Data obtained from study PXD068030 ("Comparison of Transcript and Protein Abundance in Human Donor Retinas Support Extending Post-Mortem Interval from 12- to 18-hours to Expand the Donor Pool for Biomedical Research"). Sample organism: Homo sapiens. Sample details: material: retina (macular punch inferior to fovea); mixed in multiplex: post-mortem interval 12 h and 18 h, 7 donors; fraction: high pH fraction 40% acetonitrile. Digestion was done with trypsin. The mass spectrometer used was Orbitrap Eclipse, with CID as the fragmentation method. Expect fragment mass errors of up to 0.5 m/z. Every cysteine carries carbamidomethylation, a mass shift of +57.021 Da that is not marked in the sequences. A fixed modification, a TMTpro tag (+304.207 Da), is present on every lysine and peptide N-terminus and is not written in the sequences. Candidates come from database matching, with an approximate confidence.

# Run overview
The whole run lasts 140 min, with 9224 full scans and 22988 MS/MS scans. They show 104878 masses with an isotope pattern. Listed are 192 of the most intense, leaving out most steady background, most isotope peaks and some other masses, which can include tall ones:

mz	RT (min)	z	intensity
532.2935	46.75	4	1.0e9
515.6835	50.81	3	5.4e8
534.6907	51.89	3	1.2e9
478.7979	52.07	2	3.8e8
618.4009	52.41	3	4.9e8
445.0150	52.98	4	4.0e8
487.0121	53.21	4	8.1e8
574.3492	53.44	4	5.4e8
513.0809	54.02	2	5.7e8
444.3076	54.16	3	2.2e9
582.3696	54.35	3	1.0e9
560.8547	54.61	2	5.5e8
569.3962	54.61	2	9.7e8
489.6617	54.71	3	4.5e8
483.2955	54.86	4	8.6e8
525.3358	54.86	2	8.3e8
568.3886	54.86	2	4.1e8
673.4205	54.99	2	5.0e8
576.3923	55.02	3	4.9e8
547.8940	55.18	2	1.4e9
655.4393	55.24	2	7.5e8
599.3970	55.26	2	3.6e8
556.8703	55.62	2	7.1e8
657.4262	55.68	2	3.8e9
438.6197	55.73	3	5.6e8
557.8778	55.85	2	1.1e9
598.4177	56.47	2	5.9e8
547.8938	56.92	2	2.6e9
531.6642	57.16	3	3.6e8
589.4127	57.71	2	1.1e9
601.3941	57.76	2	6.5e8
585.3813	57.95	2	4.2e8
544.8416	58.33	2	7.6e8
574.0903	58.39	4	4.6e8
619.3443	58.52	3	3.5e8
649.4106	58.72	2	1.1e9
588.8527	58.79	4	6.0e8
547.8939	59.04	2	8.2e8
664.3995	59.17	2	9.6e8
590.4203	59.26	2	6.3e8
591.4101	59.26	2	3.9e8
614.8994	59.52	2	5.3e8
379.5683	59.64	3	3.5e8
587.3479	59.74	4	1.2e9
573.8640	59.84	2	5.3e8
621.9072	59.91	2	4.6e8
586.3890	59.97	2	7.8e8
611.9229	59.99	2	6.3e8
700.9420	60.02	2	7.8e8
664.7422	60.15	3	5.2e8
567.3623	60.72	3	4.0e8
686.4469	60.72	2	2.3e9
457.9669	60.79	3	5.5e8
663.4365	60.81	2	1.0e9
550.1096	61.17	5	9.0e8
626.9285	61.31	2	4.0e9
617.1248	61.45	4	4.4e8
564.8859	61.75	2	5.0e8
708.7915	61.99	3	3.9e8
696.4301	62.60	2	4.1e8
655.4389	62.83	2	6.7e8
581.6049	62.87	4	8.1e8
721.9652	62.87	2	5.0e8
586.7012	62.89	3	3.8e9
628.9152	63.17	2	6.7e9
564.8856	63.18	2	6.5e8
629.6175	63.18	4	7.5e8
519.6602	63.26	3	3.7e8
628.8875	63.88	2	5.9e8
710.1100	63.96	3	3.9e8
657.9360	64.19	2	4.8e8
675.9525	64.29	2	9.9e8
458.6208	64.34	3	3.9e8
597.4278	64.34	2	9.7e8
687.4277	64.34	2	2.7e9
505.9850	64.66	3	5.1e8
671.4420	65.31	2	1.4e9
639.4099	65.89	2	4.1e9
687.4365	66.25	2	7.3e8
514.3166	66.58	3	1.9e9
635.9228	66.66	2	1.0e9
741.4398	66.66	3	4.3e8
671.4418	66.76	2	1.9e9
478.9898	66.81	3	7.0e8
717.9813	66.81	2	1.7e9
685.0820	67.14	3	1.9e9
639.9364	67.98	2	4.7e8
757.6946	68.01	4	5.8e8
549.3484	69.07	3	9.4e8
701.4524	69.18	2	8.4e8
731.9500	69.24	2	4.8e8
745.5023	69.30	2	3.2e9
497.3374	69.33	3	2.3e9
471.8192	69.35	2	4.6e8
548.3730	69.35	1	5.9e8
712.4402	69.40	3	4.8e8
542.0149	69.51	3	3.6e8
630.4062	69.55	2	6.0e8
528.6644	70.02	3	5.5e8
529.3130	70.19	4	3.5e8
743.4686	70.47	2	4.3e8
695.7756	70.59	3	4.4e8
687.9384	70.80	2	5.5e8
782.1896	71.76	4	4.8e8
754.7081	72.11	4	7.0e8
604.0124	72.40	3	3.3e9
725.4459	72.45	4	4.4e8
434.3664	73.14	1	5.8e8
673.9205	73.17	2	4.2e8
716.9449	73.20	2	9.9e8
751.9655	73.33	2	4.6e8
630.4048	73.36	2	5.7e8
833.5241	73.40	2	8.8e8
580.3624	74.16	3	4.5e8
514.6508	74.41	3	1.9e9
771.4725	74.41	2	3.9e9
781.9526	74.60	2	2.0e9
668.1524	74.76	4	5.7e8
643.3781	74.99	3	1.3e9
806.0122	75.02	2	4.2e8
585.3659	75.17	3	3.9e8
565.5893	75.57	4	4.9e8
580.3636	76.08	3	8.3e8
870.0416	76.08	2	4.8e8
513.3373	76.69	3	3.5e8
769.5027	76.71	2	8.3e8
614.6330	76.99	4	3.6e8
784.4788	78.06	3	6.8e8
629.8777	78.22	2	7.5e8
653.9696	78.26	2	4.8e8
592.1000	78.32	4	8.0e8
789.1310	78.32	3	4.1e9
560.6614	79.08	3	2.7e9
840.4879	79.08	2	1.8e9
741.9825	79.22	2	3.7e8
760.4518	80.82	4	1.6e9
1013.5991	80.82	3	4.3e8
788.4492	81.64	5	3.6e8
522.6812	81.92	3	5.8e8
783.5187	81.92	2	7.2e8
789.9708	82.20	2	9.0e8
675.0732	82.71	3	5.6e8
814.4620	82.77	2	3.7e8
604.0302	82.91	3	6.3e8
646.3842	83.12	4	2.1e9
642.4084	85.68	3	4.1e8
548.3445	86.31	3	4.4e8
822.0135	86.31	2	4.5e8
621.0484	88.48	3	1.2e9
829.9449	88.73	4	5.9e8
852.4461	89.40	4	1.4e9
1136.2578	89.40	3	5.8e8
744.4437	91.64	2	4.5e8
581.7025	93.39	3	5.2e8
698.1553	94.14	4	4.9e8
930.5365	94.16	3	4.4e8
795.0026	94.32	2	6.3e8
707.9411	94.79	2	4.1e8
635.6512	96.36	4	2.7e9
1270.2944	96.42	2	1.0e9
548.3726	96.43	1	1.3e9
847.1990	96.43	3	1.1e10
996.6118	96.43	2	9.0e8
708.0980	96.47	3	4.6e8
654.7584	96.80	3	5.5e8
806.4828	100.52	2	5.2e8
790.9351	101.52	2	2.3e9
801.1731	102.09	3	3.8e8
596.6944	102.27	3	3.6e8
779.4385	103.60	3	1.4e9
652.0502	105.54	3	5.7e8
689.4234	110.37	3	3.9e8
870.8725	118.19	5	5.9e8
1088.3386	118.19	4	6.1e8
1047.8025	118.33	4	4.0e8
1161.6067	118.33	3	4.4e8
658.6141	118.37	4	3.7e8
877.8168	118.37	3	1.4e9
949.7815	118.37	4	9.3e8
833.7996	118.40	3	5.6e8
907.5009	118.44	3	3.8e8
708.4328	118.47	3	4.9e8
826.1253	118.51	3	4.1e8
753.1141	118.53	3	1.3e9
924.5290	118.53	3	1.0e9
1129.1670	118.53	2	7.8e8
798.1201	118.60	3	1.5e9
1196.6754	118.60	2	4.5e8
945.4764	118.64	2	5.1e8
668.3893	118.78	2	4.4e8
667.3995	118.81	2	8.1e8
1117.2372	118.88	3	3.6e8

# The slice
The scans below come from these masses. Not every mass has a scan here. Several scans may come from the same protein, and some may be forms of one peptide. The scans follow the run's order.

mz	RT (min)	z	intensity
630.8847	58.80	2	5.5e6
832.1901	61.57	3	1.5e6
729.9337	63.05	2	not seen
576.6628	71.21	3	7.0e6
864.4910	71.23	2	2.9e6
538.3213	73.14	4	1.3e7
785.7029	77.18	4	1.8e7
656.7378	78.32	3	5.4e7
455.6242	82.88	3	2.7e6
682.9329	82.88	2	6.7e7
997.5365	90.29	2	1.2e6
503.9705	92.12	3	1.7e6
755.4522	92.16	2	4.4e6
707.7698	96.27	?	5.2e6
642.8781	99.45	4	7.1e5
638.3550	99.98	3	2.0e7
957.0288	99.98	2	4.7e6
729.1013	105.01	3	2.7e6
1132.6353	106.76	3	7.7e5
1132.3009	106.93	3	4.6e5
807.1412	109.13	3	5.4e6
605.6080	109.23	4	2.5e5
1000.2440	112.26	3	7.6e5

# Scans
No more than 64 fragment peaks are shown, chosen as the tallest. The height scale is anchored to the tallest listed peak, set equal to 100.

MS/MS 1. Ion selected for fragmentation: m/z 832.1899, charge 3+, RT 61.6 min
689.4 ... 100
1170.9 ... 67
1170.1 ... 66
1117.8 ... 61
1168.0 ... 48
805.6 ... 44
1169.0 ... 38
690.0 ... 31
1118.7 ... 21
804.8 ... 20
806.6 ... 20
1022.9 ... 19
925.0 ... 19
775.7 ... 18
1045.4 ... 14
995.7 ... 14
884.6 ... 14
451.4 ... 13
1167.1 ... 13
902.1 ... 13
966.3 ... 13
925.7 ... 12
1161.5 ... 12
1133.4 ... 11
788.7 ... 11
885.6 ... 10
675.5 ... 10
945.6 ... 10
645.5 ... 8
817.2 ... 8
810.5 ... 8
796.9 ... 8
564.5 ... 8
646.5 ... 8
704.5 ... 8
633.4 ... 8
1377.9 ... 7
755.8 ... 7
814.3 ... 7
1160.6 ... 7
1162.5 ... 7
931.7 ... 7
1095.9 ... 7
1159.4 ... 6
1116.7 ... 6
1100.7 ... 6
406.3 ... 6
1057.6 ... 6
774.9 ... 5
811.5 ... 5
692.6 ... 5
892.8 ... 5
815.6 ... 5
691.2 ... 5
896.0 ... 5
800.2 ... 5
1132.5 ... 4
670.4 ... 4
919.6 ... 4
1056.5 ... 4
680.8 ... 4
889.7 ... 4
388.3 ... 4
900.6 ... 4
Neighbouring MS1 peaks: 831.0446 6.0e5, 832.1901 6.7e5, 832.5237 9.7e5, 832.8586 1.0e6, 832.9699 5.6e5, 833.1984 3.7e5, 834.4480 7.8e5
Labelled peaks: {"y1": 451.4, "y2": 564.5, "y3": 692.6, "y5": 919.6, "y7": 1117.8, "y8++": 775.7, "y11++": 931.7, "y12+++": 645.5, "y13++": 995.7, "y14++": 1045.4, "b1": 406.3, "b4": 633.4, "b5": 704.5, "b7": 945.6, "b8": 1377.9, "b8++": 689.4, "b10++": 788.7, "b12++": 902.1, "b13++": 966.3, "b14++": 1022.9, "y3-NH3": 675.5, "y7-NH3": 1100.7, "y7 isotope": 1118.7}
Suggested sequence: TVGAAQLKPTLNQLK
Conf.: 99%
Also possible: none

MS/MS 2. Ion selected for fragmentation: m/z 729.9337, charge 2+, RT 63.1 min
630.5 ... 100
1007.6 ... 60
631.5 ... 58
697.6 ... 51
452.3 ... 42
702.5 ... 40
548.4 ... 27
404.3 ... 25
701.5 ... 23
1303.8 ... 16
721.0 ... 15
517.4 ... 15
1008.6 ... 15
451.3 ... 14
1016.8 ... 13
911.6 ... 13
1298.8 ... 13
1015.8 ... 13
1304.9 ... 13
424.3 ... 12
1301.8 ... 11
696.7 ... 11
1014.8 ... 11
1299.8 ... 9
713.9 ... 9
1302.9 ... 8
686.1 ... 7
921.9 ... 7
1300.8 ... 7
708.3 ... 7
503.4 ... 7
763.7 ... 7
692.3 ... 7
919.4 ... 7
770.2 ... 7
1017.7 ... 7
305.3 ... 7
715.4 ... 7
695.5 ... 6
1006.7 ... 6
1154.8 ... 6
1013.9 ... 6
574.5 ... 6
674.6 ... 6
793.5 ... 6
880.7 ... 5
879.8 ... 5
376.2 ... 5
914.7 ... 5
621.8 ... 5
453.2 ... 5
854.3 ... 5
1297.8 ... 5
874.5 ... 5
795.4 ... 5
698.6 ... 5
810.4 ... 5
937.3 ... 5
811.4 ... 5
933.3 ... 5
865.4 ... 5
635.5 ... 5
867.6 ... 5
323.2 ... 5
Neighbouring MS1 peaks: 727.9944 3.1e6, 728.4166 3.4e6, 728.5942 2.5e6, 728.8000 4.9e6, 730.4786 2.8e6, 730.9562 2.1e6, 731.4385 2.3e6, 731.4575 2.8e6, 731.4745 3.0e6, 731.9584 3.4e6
Labelled peaks: {"y1": 451.3, "y2": 548.4, "y6": 1007.6, "b1": 452.3, "b4": 810.4, "b5": 911.6, "b6": 1008.6, "b4-NH3": 793.5, "a1": 424.3, "parent-H2O++": 721.0, "b1 isotope": 453.2}
Suggested sequence: FPFNTPK
Conf.: 55%
Also possible: none

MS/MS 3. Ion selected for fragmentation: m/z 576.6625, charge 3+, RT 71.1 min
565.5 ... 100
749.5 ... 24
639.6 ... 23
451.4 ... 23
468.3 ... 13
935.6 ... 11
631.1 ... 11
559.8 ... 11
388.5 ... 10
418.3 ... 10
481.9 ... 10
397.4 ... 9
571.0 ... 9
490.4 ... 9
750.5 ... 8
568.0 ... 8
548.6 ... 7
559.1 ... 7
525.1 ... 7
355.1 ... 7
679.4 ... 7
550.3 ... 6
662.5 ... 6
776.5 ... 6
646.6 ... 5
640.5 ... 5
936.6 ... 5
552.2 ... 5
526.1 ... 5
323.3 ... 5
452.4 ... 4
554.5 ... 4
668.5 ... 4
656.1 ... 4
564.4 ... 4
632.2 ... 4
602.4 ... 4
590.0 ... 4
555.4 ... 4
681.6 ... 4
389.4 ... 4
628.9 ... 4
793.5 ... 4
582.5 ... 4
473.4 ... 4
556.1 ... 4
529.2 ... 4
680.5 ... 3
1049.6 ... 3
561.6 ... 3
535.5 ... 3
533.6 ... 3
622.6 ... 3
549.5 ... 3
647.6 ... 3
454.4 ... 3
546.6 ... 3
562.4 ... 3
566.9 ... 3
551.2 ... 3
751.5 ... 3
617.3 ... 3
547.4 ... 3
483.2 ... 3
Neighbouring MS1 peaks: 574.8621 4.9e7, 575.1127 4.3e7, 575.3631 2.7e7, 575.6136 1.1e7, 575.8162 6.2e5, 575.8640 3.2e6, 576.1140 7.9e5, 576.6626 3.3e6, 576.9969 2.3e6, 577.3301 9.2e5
Labelled peaks: {"y1": 451.4, "y2": 565.5, "y3": 679.4, "y4": 793.5, "y4++": 397.4, "y5++": 490.4, "b1": 418.3, "b3": 602.4, "b4": 749.5, "b5": 935.6, "b5++": 468.3, "b6": 1049.6, "b8++": 639.6, "parent-H2O+++": 571.0, "y1 isotope": 452.4, "y3 isotope": 680.5, "b4 isotope": 750.5, "b5 isotope": 936.6}
Suggested sequence: LPSFWNNNK
Conf.: 99%
Also possible: none

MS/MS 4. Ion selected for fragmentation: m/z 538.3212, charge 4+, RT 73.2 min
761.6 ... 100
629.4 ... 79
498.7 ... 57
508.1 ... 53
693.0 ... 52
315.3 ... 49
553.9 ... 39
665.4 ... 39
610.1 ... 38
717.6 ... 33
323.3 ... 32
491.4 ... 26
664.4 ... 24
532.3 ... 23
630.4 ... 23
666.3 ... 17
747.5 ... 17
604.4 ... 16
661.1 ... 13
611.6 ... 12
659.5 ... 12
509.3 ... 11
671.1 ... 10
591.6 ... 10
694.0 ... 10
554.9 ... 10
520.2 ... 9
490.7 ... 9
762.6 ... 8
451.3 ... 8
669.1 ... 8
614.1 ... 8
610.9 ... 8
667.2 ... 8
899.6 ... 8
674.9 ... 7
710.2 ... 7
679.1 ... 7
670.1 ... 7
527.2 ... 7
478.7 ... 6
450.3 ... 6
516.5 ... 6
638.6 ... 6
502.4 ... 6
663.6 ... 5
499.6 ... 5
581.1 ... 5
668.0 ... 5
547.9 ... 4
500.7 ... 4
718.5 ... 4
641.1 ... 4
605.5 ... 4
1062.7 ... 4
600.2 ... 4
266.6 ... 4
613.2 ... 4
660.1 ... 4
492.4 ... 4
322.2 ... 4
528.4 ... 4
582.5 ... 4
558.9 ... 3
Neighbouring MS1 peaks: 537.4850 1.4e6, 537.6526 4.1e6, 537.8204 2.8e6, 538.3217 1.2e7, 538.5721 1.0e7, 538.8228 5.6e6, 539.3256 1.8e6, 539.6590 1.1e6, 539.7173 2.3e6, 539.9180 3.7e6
Labelled peaks: -
Suggested sequence: unknown

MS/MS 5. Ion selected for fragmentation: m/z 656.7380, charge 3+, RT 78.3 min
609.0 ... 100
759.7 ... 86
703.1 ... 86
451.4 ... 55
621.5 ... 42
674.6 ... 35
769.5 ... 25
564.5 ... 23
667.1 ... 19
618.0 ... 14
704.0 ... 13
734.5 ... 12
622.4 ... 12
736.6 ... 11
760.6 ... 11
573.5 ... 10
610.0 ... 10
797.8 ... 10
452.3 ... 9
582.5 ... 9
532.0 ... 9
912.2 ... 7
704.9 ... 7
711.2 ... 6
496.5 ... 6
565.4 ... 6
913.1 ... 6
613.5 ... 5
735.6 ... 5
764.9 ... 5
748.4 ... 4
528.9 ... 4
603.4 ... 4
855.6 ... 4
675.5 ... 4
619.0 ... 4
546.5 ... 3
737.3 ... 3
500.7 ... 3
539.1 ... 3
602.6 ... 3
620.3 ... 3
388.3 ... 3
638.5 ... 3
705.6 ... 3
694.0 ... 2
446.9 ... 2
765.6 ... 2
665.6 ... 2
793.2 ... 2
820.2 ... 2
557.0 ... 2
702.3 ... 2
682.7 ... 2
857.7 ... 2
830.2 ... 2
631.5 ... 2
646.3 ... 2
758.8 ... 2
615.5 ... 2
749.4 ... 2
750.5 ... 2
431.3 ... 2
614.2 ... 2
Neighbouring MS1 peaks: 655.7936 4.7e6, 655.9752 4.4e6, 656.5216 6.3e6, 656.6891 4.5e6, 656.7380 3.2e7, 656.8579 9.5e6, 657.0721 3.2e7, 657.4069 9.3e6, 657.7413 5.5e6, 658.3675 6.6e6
Labelled peaks: {"y1": 451.4, "y2": 564.5, "y3": 621.5, "y4": 734.5, "b9++": 532.0, "b10++": 582.5, "b11++": 618.0, "b12++": 674.6, "b13++": 703.1, "b14++": 759.7, "b10-H2O++": 573.5, "b11-H2O++": 609.0, "y1 isotope": 452.3, "y2 isotope": 565.4, "y3 isotope": 622.4, "y4 isotope": 735.6}
Suggested sequence: VSATTGAVATALGLK
Conf.: 99%
Also possible: none

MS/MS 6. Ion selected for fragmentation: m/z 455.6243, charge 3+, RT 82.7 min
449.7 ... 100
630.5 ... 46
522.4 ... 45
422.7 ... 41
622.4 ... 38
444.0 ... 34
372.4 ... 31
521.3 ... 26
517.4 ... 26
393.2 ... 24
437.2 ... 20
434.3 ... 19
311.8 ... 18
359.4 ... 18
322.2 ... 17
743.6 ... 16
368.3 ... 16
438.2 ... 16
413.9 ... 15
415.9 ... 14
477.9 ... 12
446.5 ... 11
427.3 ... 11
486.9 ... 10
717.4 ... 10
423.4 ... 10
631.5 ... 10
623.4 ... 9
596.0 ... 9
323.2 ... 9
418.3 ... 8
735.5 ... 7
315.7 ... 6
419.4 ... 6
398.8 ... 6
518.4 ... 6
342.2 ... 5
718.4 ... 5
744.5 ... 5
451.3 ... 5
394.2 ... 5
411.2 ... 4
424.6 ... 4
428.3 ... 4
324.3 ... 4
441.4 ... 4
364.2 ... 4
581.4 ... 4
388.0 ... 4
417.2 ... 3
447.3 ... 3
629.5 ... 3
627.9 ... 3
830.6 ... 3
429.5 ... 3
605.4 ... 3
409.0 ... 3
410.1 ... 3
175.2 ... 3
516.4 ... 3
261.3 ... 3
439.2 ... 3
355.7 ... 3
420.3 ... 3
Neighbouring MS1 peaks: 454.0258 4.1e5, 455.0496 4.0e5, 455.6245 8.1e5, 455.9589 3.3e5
Labelled peaks: {"y1": 175.2, "y2": 322.2, "y3": 393.2, "y4": 521.3, "y4++": 261.3, "y5": 622.4, "y5++": 311.8, "y6": 735.5, "y6++": 368.3, "b1": 418.3, "b2": 517.4, "b3": 630.5, "b4": 743.6, "b4++": 372.4, "b5++": 422.7, "b6++": 486.9, "b7++": 522.4, "b8++": 596.0, "y5-NH3": 605.4, "y6-H2O": 717.4, "y6-H2O++": 359.4, "y7-H2O++": 415.9, "b5-H2O++": 413.9, "b6-H2O++": 477.9, "parent-H2O+++": 449.7, "y3 isotope": 394.2, "b2 isotope": 518.4, "y5 isotope": 623.4, "b3 isotope": 631.5, "b4 isotope": 744.5}
Suggested sequence: IVLLTQAFR
Conf.: 99%
Also possible: none

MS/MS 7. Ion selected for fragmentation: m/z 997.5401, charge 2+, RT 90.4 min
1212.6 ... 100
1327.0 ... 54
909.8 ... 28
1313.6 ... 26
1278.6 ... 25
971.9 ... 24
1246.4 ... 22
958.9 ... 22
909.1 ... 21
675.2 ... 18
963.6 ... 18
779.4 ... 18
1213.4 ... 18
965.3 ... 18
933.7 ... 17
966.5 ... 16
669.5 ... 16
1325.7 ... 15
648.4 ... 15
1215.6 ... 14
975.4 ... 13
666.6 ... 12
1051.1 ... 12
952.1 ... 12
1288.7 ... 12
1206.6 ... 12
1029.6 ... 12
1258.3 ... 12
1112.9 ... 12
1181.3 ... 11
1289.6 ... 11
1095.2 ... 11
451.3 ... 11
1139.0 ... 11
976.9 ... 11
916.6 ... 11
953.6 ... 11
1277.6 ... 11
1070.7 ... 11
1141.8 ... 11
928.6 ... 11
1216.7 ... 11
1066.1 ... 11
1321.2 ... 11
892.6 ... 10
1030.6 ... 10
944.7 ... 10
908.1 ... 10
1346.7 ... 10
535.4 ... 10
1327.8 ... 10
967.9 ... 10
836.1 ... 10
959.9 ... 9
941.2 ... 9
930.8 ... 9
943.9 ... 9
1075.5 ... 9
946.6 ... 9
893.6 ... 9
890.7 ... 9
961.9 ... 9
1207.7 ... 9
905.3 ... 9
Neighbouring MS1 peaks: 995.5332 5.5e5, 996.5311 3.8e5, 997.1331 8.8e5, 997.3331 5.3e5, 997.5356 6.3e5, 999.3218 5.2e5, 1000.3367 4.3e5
Labelled peaks: {"y1": 451.3, "y3": 669.5, "y6": 928.6, "y7": 1029.6, "y8": 1215.6, "y9": 1346.7, "b2": 535.4, "b3": 648.4, "b4": 779.4, "b9": 1325.7, "y8 isotope": 1216.7}
Suggested sequence: MVLMWTSGDAFK
Conf.: 90%
Also possible: none

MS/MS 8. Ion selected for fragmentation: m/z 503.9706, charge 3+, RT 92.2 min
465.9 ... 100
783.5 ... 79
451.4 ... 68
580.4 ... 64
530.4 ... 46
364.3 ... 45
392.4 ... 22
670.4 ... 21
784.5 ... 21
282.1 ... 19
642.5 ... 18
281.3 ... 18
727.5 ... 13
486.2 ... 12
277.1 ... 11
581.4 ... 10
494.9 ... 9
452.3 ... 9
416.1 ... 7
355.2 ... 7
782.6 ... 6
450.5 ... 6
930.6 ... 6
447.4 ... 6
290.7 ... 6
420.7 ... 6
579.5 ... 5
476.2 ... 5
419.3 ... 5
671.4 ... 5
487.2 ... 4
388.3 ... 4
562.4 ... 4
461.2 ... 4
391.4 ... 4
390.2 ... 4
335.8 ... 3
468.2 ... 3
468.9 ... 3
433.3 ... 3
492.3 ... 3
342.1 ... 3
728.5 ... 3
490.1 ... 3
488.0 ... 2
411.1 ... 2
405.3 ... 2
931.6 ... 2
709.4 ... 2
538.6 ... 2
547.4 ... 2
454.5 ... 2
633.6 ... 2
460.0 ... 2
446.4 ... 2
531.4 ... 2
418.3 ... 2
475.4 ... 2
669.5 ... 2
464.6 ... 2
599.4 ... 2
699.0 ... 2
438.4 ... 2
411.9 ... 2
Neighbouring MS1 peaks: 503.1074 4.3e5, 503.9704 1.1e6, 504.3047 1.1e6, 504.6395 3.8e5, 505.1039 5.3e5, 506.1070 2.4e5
Labelled peaks: {"y1": 451.4, "y2": 580.4, "y2++": 290.7, "y3": 727.5, "y3++": 364.3, "y4++": 420.7, "b2": 599.4, "b3": 670.4, "b4": 783.5, "b4++": 392.4, "b5": 930.6, "b5++": 465.9, "y1-H2O": 433.3, "y2-H2O": 562.4, "y3-H2O": 709.4, "a3": 642.5, "b3 isotope": 671.4, "y3 isotope": 728.5, "b4 isotope": 784.5, "b5 isotope": 931.6}
Suggested sequence: FFALFEK
Conf.: 99%
Also possible: none

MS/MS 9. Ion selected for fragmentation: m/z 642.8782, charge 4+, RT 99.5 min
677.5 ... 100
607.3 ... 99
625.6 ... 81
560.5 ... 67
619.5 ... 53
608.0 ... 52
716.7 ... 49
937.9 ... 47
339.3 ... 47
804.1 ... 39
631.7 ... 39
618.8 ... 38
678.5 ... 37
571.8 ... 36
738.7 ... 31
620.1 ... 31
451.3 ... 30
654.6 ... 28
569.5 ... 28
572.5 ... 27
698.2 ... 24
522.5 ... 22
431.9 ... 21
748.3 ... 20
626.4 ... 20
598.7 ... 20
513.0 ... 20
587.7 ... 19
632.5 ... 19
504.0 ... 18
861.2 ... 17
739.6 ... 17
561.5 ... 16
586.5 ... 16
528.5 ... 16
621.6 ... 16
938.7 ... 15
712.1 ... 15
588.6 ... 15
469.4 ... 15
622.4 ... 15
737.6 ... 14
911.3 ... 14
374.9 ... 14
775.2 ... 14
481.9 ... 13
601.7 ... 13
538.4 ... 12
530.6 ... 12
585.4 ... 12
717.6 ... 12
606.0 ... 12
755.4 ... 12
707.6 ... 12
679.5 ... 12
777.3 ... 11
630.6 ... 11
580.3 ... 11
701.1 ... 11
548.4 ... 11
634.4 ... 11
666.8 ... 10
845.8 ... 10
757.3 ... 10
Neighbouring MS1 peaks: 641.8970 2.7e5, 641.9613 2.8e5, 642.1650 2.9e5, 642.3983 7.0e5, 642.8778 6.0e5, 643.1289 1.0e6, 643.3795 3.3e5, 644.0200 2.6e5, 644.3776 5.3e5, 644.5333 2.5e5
Labelled peaks: {"y1": 451.3, "y2": 580.3, "y3": 677.5, "y3++": 339.3, "y4": 748.3, "y11++": 716.7, "b10++": 569.5, "b11++": 618.8, "b12++": 654.6, "b13++": 698.2, "b15++": 804.1, "b17++": 911.3, "b10-H2O++": 560.5, "b14-H2O++": 738.7, "y3 isotope": 678.5}
Suggested sequence: AFAGASAGSLVASVLLTAPEK
Conf.: 99%
Also possible: none

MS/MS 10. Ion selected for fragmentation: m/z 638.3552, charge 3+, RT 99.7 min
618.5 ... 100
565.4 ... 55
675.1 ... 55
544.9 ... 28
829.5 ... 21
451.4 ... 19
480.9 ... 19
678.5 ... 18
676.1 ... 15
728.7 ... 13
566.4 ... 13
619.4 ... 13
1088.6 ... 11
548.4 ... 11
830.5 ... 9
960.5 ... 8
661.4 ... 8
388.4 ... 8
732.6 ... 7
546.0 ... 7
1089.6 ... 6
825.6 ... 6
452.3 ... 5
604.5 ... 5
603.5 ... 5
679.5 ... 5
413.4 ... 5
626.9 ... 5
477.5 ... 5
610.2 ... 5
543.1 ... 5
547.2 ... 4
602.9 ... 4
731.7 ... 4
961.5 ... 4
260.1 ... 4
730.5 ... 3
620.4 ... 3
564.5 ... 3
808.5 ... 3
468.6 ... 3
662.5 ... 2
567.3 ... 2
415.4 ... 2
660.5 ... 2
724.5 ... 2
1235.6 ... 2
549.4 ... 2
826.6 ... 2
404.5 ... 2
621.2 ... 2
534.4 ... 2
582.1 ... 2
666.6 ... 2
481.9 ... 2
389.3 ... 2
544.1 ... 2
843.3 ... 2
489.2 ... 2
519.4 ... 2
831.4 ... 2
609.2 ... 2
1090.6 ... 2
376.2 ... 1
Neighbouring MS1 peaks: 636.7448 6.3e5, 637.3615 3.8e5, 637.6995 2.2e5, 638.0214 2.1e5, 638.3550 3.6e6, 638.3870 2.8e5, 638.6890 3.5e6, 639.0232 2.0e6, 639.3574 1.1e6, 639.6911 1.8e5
Labelled peaks: {"y1": 451.4, "y2": 565.4, "y3": 678.5, "y4": 825.6, "y4++": 413.4, "y5++": 477.5, "y6++": 543.1, "b1": 452.3, "b2": 567.3, "b3": 730.5, "b4": 829.5, "b5": 960.5, "b5++": 480.9, "b6": 1088.6, "b6++": 544.9, "b7": 1235.6, "b7++": 618.5, "b8++": 675.1, "y2-NH3": 548.4, "y3-H2O": 660.5, "y3-NH3": 661.4, "y4-NH3": 808.5, "y2 isotope": 566.4, "y3-NH3 isotope": 662.5, "y3 isotope": 679.5, "y4 isotope": 826.6, "b4 isotope": 830.5, "b5 isotope": 961.5, "b6 isotope": 1089.6}
Suggested sequence: FDYVMQFLNK
Conf.: 99%
Also possible: none

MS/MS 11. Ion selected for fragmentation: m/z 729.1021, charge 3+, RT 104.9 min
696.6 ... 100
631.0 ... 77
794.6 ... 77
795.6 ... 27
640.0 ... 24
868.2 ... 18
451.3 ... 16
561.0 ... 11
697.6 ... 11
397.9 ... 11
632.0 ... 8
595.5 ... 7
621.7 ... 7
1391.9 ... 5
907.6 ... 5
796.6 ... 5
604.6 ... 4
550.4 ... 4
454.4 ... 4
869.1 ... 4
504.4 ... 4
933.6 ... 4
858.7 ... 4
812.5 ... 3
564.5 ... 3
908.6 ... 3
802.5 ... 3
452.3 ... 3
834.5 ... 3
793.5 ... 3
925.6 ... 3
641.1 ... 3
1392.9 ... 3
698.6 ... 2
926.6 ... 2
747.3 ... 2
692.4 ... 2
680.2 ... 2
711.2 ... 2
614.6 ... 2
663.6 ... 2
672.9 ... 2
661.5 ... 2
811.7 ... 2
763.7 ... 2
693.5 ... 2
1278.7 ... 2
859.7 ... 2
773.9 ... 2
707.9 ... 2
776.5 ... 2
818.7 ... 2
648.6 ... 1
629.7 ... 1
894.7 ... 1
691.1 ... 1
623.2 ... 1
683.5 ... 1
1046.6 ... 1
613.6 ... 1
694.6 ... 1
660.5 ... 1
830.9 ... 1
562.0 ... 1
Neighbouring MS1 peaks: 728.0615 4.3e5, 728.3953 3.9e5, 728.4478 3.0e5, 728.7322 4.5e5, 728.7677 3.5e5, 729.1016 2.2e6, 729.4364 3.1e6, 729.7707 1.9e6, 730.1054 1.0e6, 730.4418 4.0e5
Labelled peaks: {"y1": 451.3, "y2": 550.4, "y4": 794.6, "y4++": 397.9, "y5": 907.6, "y5++": 454.4, "b7++": 561.0, "b8++": 604.6, "b9": 1278.7, "b9++": 640.0, "b10": 1391.9, "b10++": 696.6, "b13++": 868.2, "b8-H2O++": 595.5, "b9-H2O++": 631.0, "y1 isotope": 452.3, "y4 isotope": 795.6, "y5 isotope": 908.6, "b10 isotope": 1392.9}
Suggested sequence: ANFQEIISALPFVK
Conf.: 99%
Also possible: none

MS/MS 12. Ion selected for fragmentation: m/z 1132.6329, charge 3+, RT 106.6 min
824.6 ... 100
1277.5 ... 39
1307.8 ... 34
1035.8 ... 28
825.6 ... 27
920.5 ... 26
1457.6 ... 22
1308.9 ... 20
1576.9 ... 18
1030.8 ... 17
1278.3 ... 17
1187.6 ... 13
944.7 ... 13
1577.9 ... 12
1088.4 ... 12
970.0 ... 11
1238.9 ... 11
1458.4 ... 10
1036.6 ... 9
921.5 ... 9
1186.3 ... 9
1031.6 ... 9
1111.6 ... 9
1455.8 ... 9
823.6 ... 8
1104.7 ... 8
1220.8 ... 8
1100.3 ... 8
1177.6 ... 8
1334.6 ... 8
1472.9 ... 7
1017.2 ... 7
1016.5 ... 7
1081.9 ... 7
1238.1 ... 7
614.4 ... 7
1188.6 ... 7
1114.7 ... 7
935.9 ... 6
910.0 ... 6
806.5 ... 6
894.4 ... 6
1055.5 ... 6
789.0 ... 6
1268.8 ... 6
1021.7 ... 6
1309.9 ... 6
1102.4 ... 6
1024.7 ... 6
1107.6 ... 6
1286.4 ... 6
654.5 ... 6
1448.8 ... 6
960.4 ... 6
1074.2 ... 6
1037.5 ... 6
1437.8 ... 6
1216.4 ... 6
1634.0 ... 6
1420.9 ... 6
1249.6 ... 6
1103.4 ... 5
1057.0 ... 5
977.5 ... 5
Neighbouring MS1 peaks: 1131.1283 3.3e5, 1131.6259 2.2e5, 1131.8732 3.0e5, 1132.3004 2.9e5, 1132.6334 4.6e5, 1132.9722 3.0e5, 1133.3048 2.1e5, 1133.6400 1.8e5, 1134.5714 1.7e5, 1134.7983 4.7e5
Labelled peaks: {"y2": 614.4, "y4": 824.6, "y6": 1024.7, "y7": 1111.6, "y9": 1307.8, "y9++": 654.5, "y10": 1420.9, "y14++": 910.0, "y17++": 1104.7, "b5": 920.5, "b8": 1187.6, "b10": 1448.8, "b11": 1576.9, "b14++": 944.7, "b19++": 1186.3, "b24++": 1472.9, "b16-H2O++": 1035.8, "b20-H2O++": 1220.8, "b21-H2O++": 1277.5, "y4 isotope": 825.6, "b5 isotope": 921.5, "b8 isotope": 1188.6, "y9 isotope": 1308.9, "b11 isotope": 1577.9}
Suggested sequence: DWVTNPGLFNQPLTSLPVSSIPIYK selected as M+1
Conf.: 90%
Also possible: none

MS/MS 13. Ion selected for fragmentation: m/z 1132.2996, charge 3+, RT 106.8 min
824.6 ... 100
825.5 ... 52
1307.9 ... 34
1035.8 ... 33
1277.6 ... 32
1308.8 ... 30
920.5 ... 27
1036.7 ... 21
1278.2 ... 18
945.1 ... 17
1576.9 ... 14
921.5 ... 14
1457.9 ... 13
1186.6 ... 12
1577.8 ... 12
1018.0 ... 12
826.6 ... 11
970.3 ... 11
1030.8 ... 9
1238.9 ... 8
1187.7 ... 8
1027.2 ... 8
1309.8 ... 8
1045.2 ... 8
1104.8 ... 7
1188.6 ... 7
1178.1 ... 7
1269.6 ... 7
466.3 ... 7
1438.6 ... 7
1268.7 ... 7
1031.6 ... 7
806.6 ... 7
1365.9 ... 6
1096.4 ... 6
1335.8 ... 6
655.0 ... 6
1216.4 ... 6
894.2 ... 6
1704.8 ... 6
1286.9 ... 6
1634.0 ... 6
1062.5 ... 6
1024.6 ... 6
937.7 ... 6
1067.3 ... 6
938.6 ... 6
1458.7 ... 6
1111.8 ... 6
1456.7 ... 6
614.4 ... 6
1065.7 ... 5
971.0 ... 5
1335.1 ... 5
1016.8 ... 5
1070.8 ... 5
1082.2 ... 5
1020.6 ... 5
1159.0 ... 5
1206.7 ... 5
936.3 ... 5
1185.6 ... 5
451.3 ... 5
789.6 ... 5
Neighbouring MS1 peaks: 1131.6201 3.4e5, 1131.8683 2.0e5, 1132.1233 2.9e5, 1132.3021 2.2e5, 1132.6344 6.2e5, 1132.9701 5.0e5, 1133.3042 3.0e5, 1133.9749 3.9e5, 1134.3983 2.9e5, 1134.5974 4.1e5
Labelled peaks: {"y1": 451.3, "y2": 614.4, "y4": 824.6, "y5": 937.7, "y6": 1024.6, "y7": 1111.8, "y9": 1307.9, "y17++": 1104.8, "b5": 920.5, "b11": 1576.9, "b13++": 894.2, "b19++": 1186.6, "b16-H2O++": 1035.8, "b21-H2O++": 1277.6, "y4 isotope": 825.5, "b5 isotope": 921.5, "y9 isotope": 1308.8, "b11 isotope": 1577.8}
Suggested sequence: DWVTNPGLFNQPLTSLPVSSIPIYK
Conf.: 99%
Also possible: none

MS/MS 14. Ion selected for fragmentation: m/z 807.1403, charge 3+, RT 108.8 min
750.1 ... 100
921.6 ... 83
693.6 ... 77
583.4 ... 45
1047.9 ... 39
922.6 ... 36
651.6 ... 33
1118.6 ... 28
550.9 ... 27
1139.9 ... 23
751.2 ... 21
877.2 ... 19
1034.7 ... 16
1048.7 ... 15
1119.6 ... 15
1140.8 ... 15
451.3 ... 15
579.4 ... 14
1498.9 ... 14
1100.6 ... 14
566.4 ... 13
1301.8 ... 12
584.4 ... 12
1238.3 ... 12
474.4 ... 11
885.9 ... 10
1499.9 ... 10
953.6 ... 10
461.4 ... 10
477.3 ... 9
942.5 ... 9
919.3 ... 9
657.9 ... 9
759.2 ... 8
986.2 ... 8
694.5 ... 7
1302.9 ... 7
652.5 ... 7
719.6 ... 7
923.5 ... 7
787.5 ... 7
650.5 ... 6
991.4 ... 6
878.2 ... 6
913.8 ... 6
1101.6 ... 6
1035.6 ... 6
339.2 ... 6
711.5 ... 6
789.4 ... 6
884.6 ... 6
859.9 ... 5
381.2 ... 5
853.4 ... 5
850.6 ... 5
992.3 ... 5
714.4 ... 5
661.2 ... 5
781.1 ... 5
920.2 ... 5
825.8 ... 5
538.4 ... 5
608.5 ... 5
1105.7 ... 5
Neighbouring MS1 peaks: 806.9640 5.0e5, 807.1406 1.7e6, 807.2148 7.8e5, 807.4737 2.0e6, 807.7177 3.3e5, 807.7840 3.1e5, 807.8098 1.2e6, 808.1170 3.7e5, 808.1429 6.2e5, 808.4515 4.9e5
Labelled peaks: {"y5": 583.4, "y6": 711.5, "y8": 921.6, "y8++": 461.4, "y9": 1034.7, "y10": 1105.7, "y12": 1301.8, "y12++": 651.6, "y16++": 853.4, "b3": 714.4, "b5": 884.6, "b7": 1118.6, "b9++": 657.9, "b10++": 693.6, "b11": 1498.9, "b11++": 750.1, "b14++": 919.3, "y5-NH3": 566.4, "b6-H2O": 953.6, "b7-H2O": 1100.6, "y5 isotope": 584.4, "y8 isotope": 922.6, "y9 isotope": 1035.6, "b7-H2O isotope": 1101.6, "b7 isotope": 1119.6, "y12 isotope": 1302.9, "b11 isotope": 1499.9}
Suggested sequence: VFYVASFPVALPLQPPTLR
Conf.: 99%
Also possible: none

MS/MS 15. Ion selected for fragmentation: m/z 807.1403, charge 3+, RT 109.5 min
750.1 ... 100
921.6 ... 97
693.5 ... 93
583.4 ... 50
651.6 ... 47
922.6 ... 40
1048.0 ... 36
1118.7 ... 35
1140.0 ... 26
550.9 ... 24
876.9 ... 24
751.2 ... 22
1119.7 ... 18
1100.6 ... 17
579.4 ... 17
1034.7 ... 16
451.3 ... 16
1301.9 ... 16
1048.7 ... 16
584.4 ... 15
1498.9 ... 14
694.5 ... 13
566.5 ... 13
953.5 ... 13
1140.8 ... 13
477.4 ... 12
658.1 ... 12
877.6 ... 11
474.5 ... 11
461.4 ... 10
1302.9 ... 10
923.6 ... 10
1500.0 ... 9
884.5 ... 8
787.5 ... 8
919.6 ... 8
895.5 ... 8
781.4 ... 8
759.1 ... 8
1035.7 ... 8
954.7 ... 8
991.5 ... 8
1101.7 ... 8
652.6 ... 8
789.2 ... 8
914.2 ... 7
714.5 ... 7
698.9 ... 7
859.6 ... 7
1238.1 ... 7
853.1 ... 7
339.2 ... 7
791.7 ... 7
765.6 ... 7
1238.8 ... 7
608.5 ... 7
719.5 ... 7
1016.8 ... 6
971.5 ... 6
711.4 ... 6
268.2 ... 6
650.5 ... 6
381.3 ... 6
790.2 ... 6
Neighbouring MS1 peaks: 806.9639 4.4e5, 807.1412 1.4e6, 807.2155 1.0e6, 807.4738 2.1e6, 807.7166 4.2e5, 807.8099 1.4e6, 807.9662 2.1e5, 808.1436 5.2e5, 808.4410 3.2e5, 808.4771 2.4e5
Same precursor as scan 14. The peaks in common include that scan's b11++, y5, y6, y8, y8++, y9, y12 and y12++.
Labelled peaks: {"y5": 583.4, "y6": 711.4, "y8": 921.6, "y8++": 461.4, "y9": 1034.7, "y12": 1301.9, "y12++": 651.6, "b3": 714.5, "b5": 884.5, "b6": 971.5, "b7": 1118.7, "b8++": 608.5, "b9++": 658.1, "b10++": 693.5, "b11": 1498.9, "b11++": 750.1, "y5-NH3": 566.5, "b6-H2O": 953.5, "b7-H2O": 1100.6, "y5 isotope": 584.4, "y8 isotope": 922.6, "y9 isotope": 1035.7, "b7-H2O isotope": 1101.7, "b7 isotope": 1119.7, "y12 isotope": 1302.9, "b11 isotope": 1500.0}
Suggested sequence: VFYVASFPVALPLQPPTLR
Conf.: 99%
Also possible: none

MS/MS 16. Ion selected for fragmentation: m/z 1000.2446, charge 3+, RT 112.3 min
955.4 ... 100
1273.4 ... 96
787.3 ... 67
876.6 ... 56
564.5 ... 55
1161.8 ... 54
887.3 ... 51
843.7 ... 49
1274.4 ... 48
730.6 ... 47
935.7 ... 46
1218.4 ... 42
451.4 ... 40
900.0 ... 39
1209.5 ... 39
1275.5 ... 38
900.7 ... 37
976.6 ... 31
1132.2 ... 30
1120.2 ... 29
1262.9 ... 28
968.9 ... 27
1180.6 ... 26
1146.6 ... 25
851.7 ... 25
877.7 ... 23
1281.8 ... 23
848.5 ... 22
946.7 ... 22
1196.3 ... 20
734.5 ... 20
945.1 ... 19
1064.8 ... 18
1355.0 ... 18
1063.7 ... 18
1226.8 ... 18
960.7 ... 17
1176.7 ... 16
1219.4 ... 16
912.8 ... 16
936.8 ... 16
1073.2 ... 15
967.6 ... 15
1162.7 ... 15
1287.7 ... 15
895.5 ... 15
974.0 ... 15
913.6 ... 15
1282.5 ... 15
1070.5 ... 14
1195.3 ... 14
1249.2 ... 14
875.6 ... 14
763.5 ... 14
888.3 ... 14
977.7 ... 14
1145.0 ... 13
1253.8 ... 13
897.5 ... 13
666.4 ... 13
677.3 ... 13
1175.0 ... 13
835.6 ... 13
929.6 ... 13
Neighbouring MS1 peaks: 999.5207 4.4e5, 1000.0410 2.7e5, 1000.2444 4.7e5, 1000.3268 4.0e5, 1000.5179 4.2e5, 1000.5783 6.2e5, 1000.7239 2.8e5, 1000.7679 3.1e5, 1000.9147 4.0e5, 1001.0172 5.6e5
Labelled peaks: {"y1": 451.4, "y2": 564.5, "y4": 734.5, "y5": 848.5, "y7": 976.6, "y8": 1063.7, "y9": 1226.8, "b4": 763.5, "b5": 876.6, "b11++": 730.6, "b12++": 787.3, "b13++": 851.7, "b14++": 887.3, "b15++": 968.9, "b21++": 1218.4, "b21-H2O++": 1209.5, "b20++ or b8": 1161.8, "b5 isotope": 877.7, "y7 isotope": 977.7}
Suggested sequence: IITMLPTSINAIEAYSGANGILK
Conf.: 99%
Also possible: none

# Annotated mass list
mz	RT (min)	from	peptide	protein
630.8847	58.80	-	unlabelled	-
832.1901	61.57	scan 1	TVGAAQLKPTLNQLK	WNK2
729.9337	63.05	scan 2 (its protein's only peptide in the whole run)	FPFNTPK (uncertain)	ASNS, if the peptide is right (rests on one peptide)
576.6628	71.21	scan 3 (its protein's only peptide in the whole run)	LPSFWNNNK	CPM (rests on one peptide)
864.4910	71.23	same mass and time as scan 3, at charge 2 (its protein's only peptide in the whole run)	LPSFWNNNK	CPM (rests on one peptide)
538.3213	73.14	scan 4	unlabelled	-
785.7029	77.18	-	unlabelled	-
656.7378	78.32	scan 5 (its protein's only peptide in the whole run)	VSATTGAVATALGLK	SFXN3 (rests on one peptide)
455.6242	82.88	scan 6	IVLLTQAFR	GLS (or a close relative)
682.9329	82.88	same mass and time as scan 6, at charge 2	IVLLTQAFR	GLS (or a close relative)
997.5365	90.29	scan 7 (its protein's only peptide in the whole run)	MVLMWTSGDAFK	SLC66A2 (rests on one peptide)
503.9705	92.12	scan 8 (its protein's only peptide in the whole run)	FFALFEK	PPIP5K1 (rests on one peptide)
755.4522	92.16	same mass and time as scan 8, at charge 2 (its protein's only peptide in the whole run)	FFALFEK	PPIP5K1 (rests on one peptide)
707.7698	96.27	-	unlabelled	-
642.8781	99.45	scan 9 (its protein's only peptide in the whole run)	AFAGASAGSLVASVLLTAPEK	PNPLA4 (rests on one peptide)
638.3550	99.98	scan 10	FDYVMQFLNK	GLS
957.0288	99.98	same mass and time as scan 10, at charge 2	FDYVMQFLNK	GLS
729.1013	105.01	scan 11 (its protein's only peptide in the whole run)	ANFQEIISALPFVK	TANC1 (rests on one peptide)
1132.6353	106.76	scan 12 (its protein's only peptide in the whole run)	DWVTNPGLFNQPLTSLPVSSIPIYK selected as M+1	NAB1 (rests on one peptide)
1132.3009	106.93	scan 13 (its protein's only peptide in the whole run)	DWVTNPGLFNQPLTSLPVSSIPIYK	NAB1 (rests on one peptide)
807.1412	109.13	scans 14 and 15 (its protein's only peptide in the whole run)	VFYVASFPVALPLQPPTLR	SAMD11 (rests on one peptide)
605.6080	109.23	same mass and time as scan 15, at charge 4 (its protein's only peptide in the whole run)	VFYVASFPVALPLQPPTLR	SAMD11 (rests on one peptide)
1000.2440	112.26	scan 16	IITMLPTSINAIEAYSGANGILK	HIBADH

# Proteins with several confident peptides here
- Scans 6 and 10: 2 peptides of Glutaminase kidney isoform, mitochondrial (GLS, O94925). These scans cover residues 208-216 and 355-364 of its 669 residues. 1 of the peptides could also come from a close relative.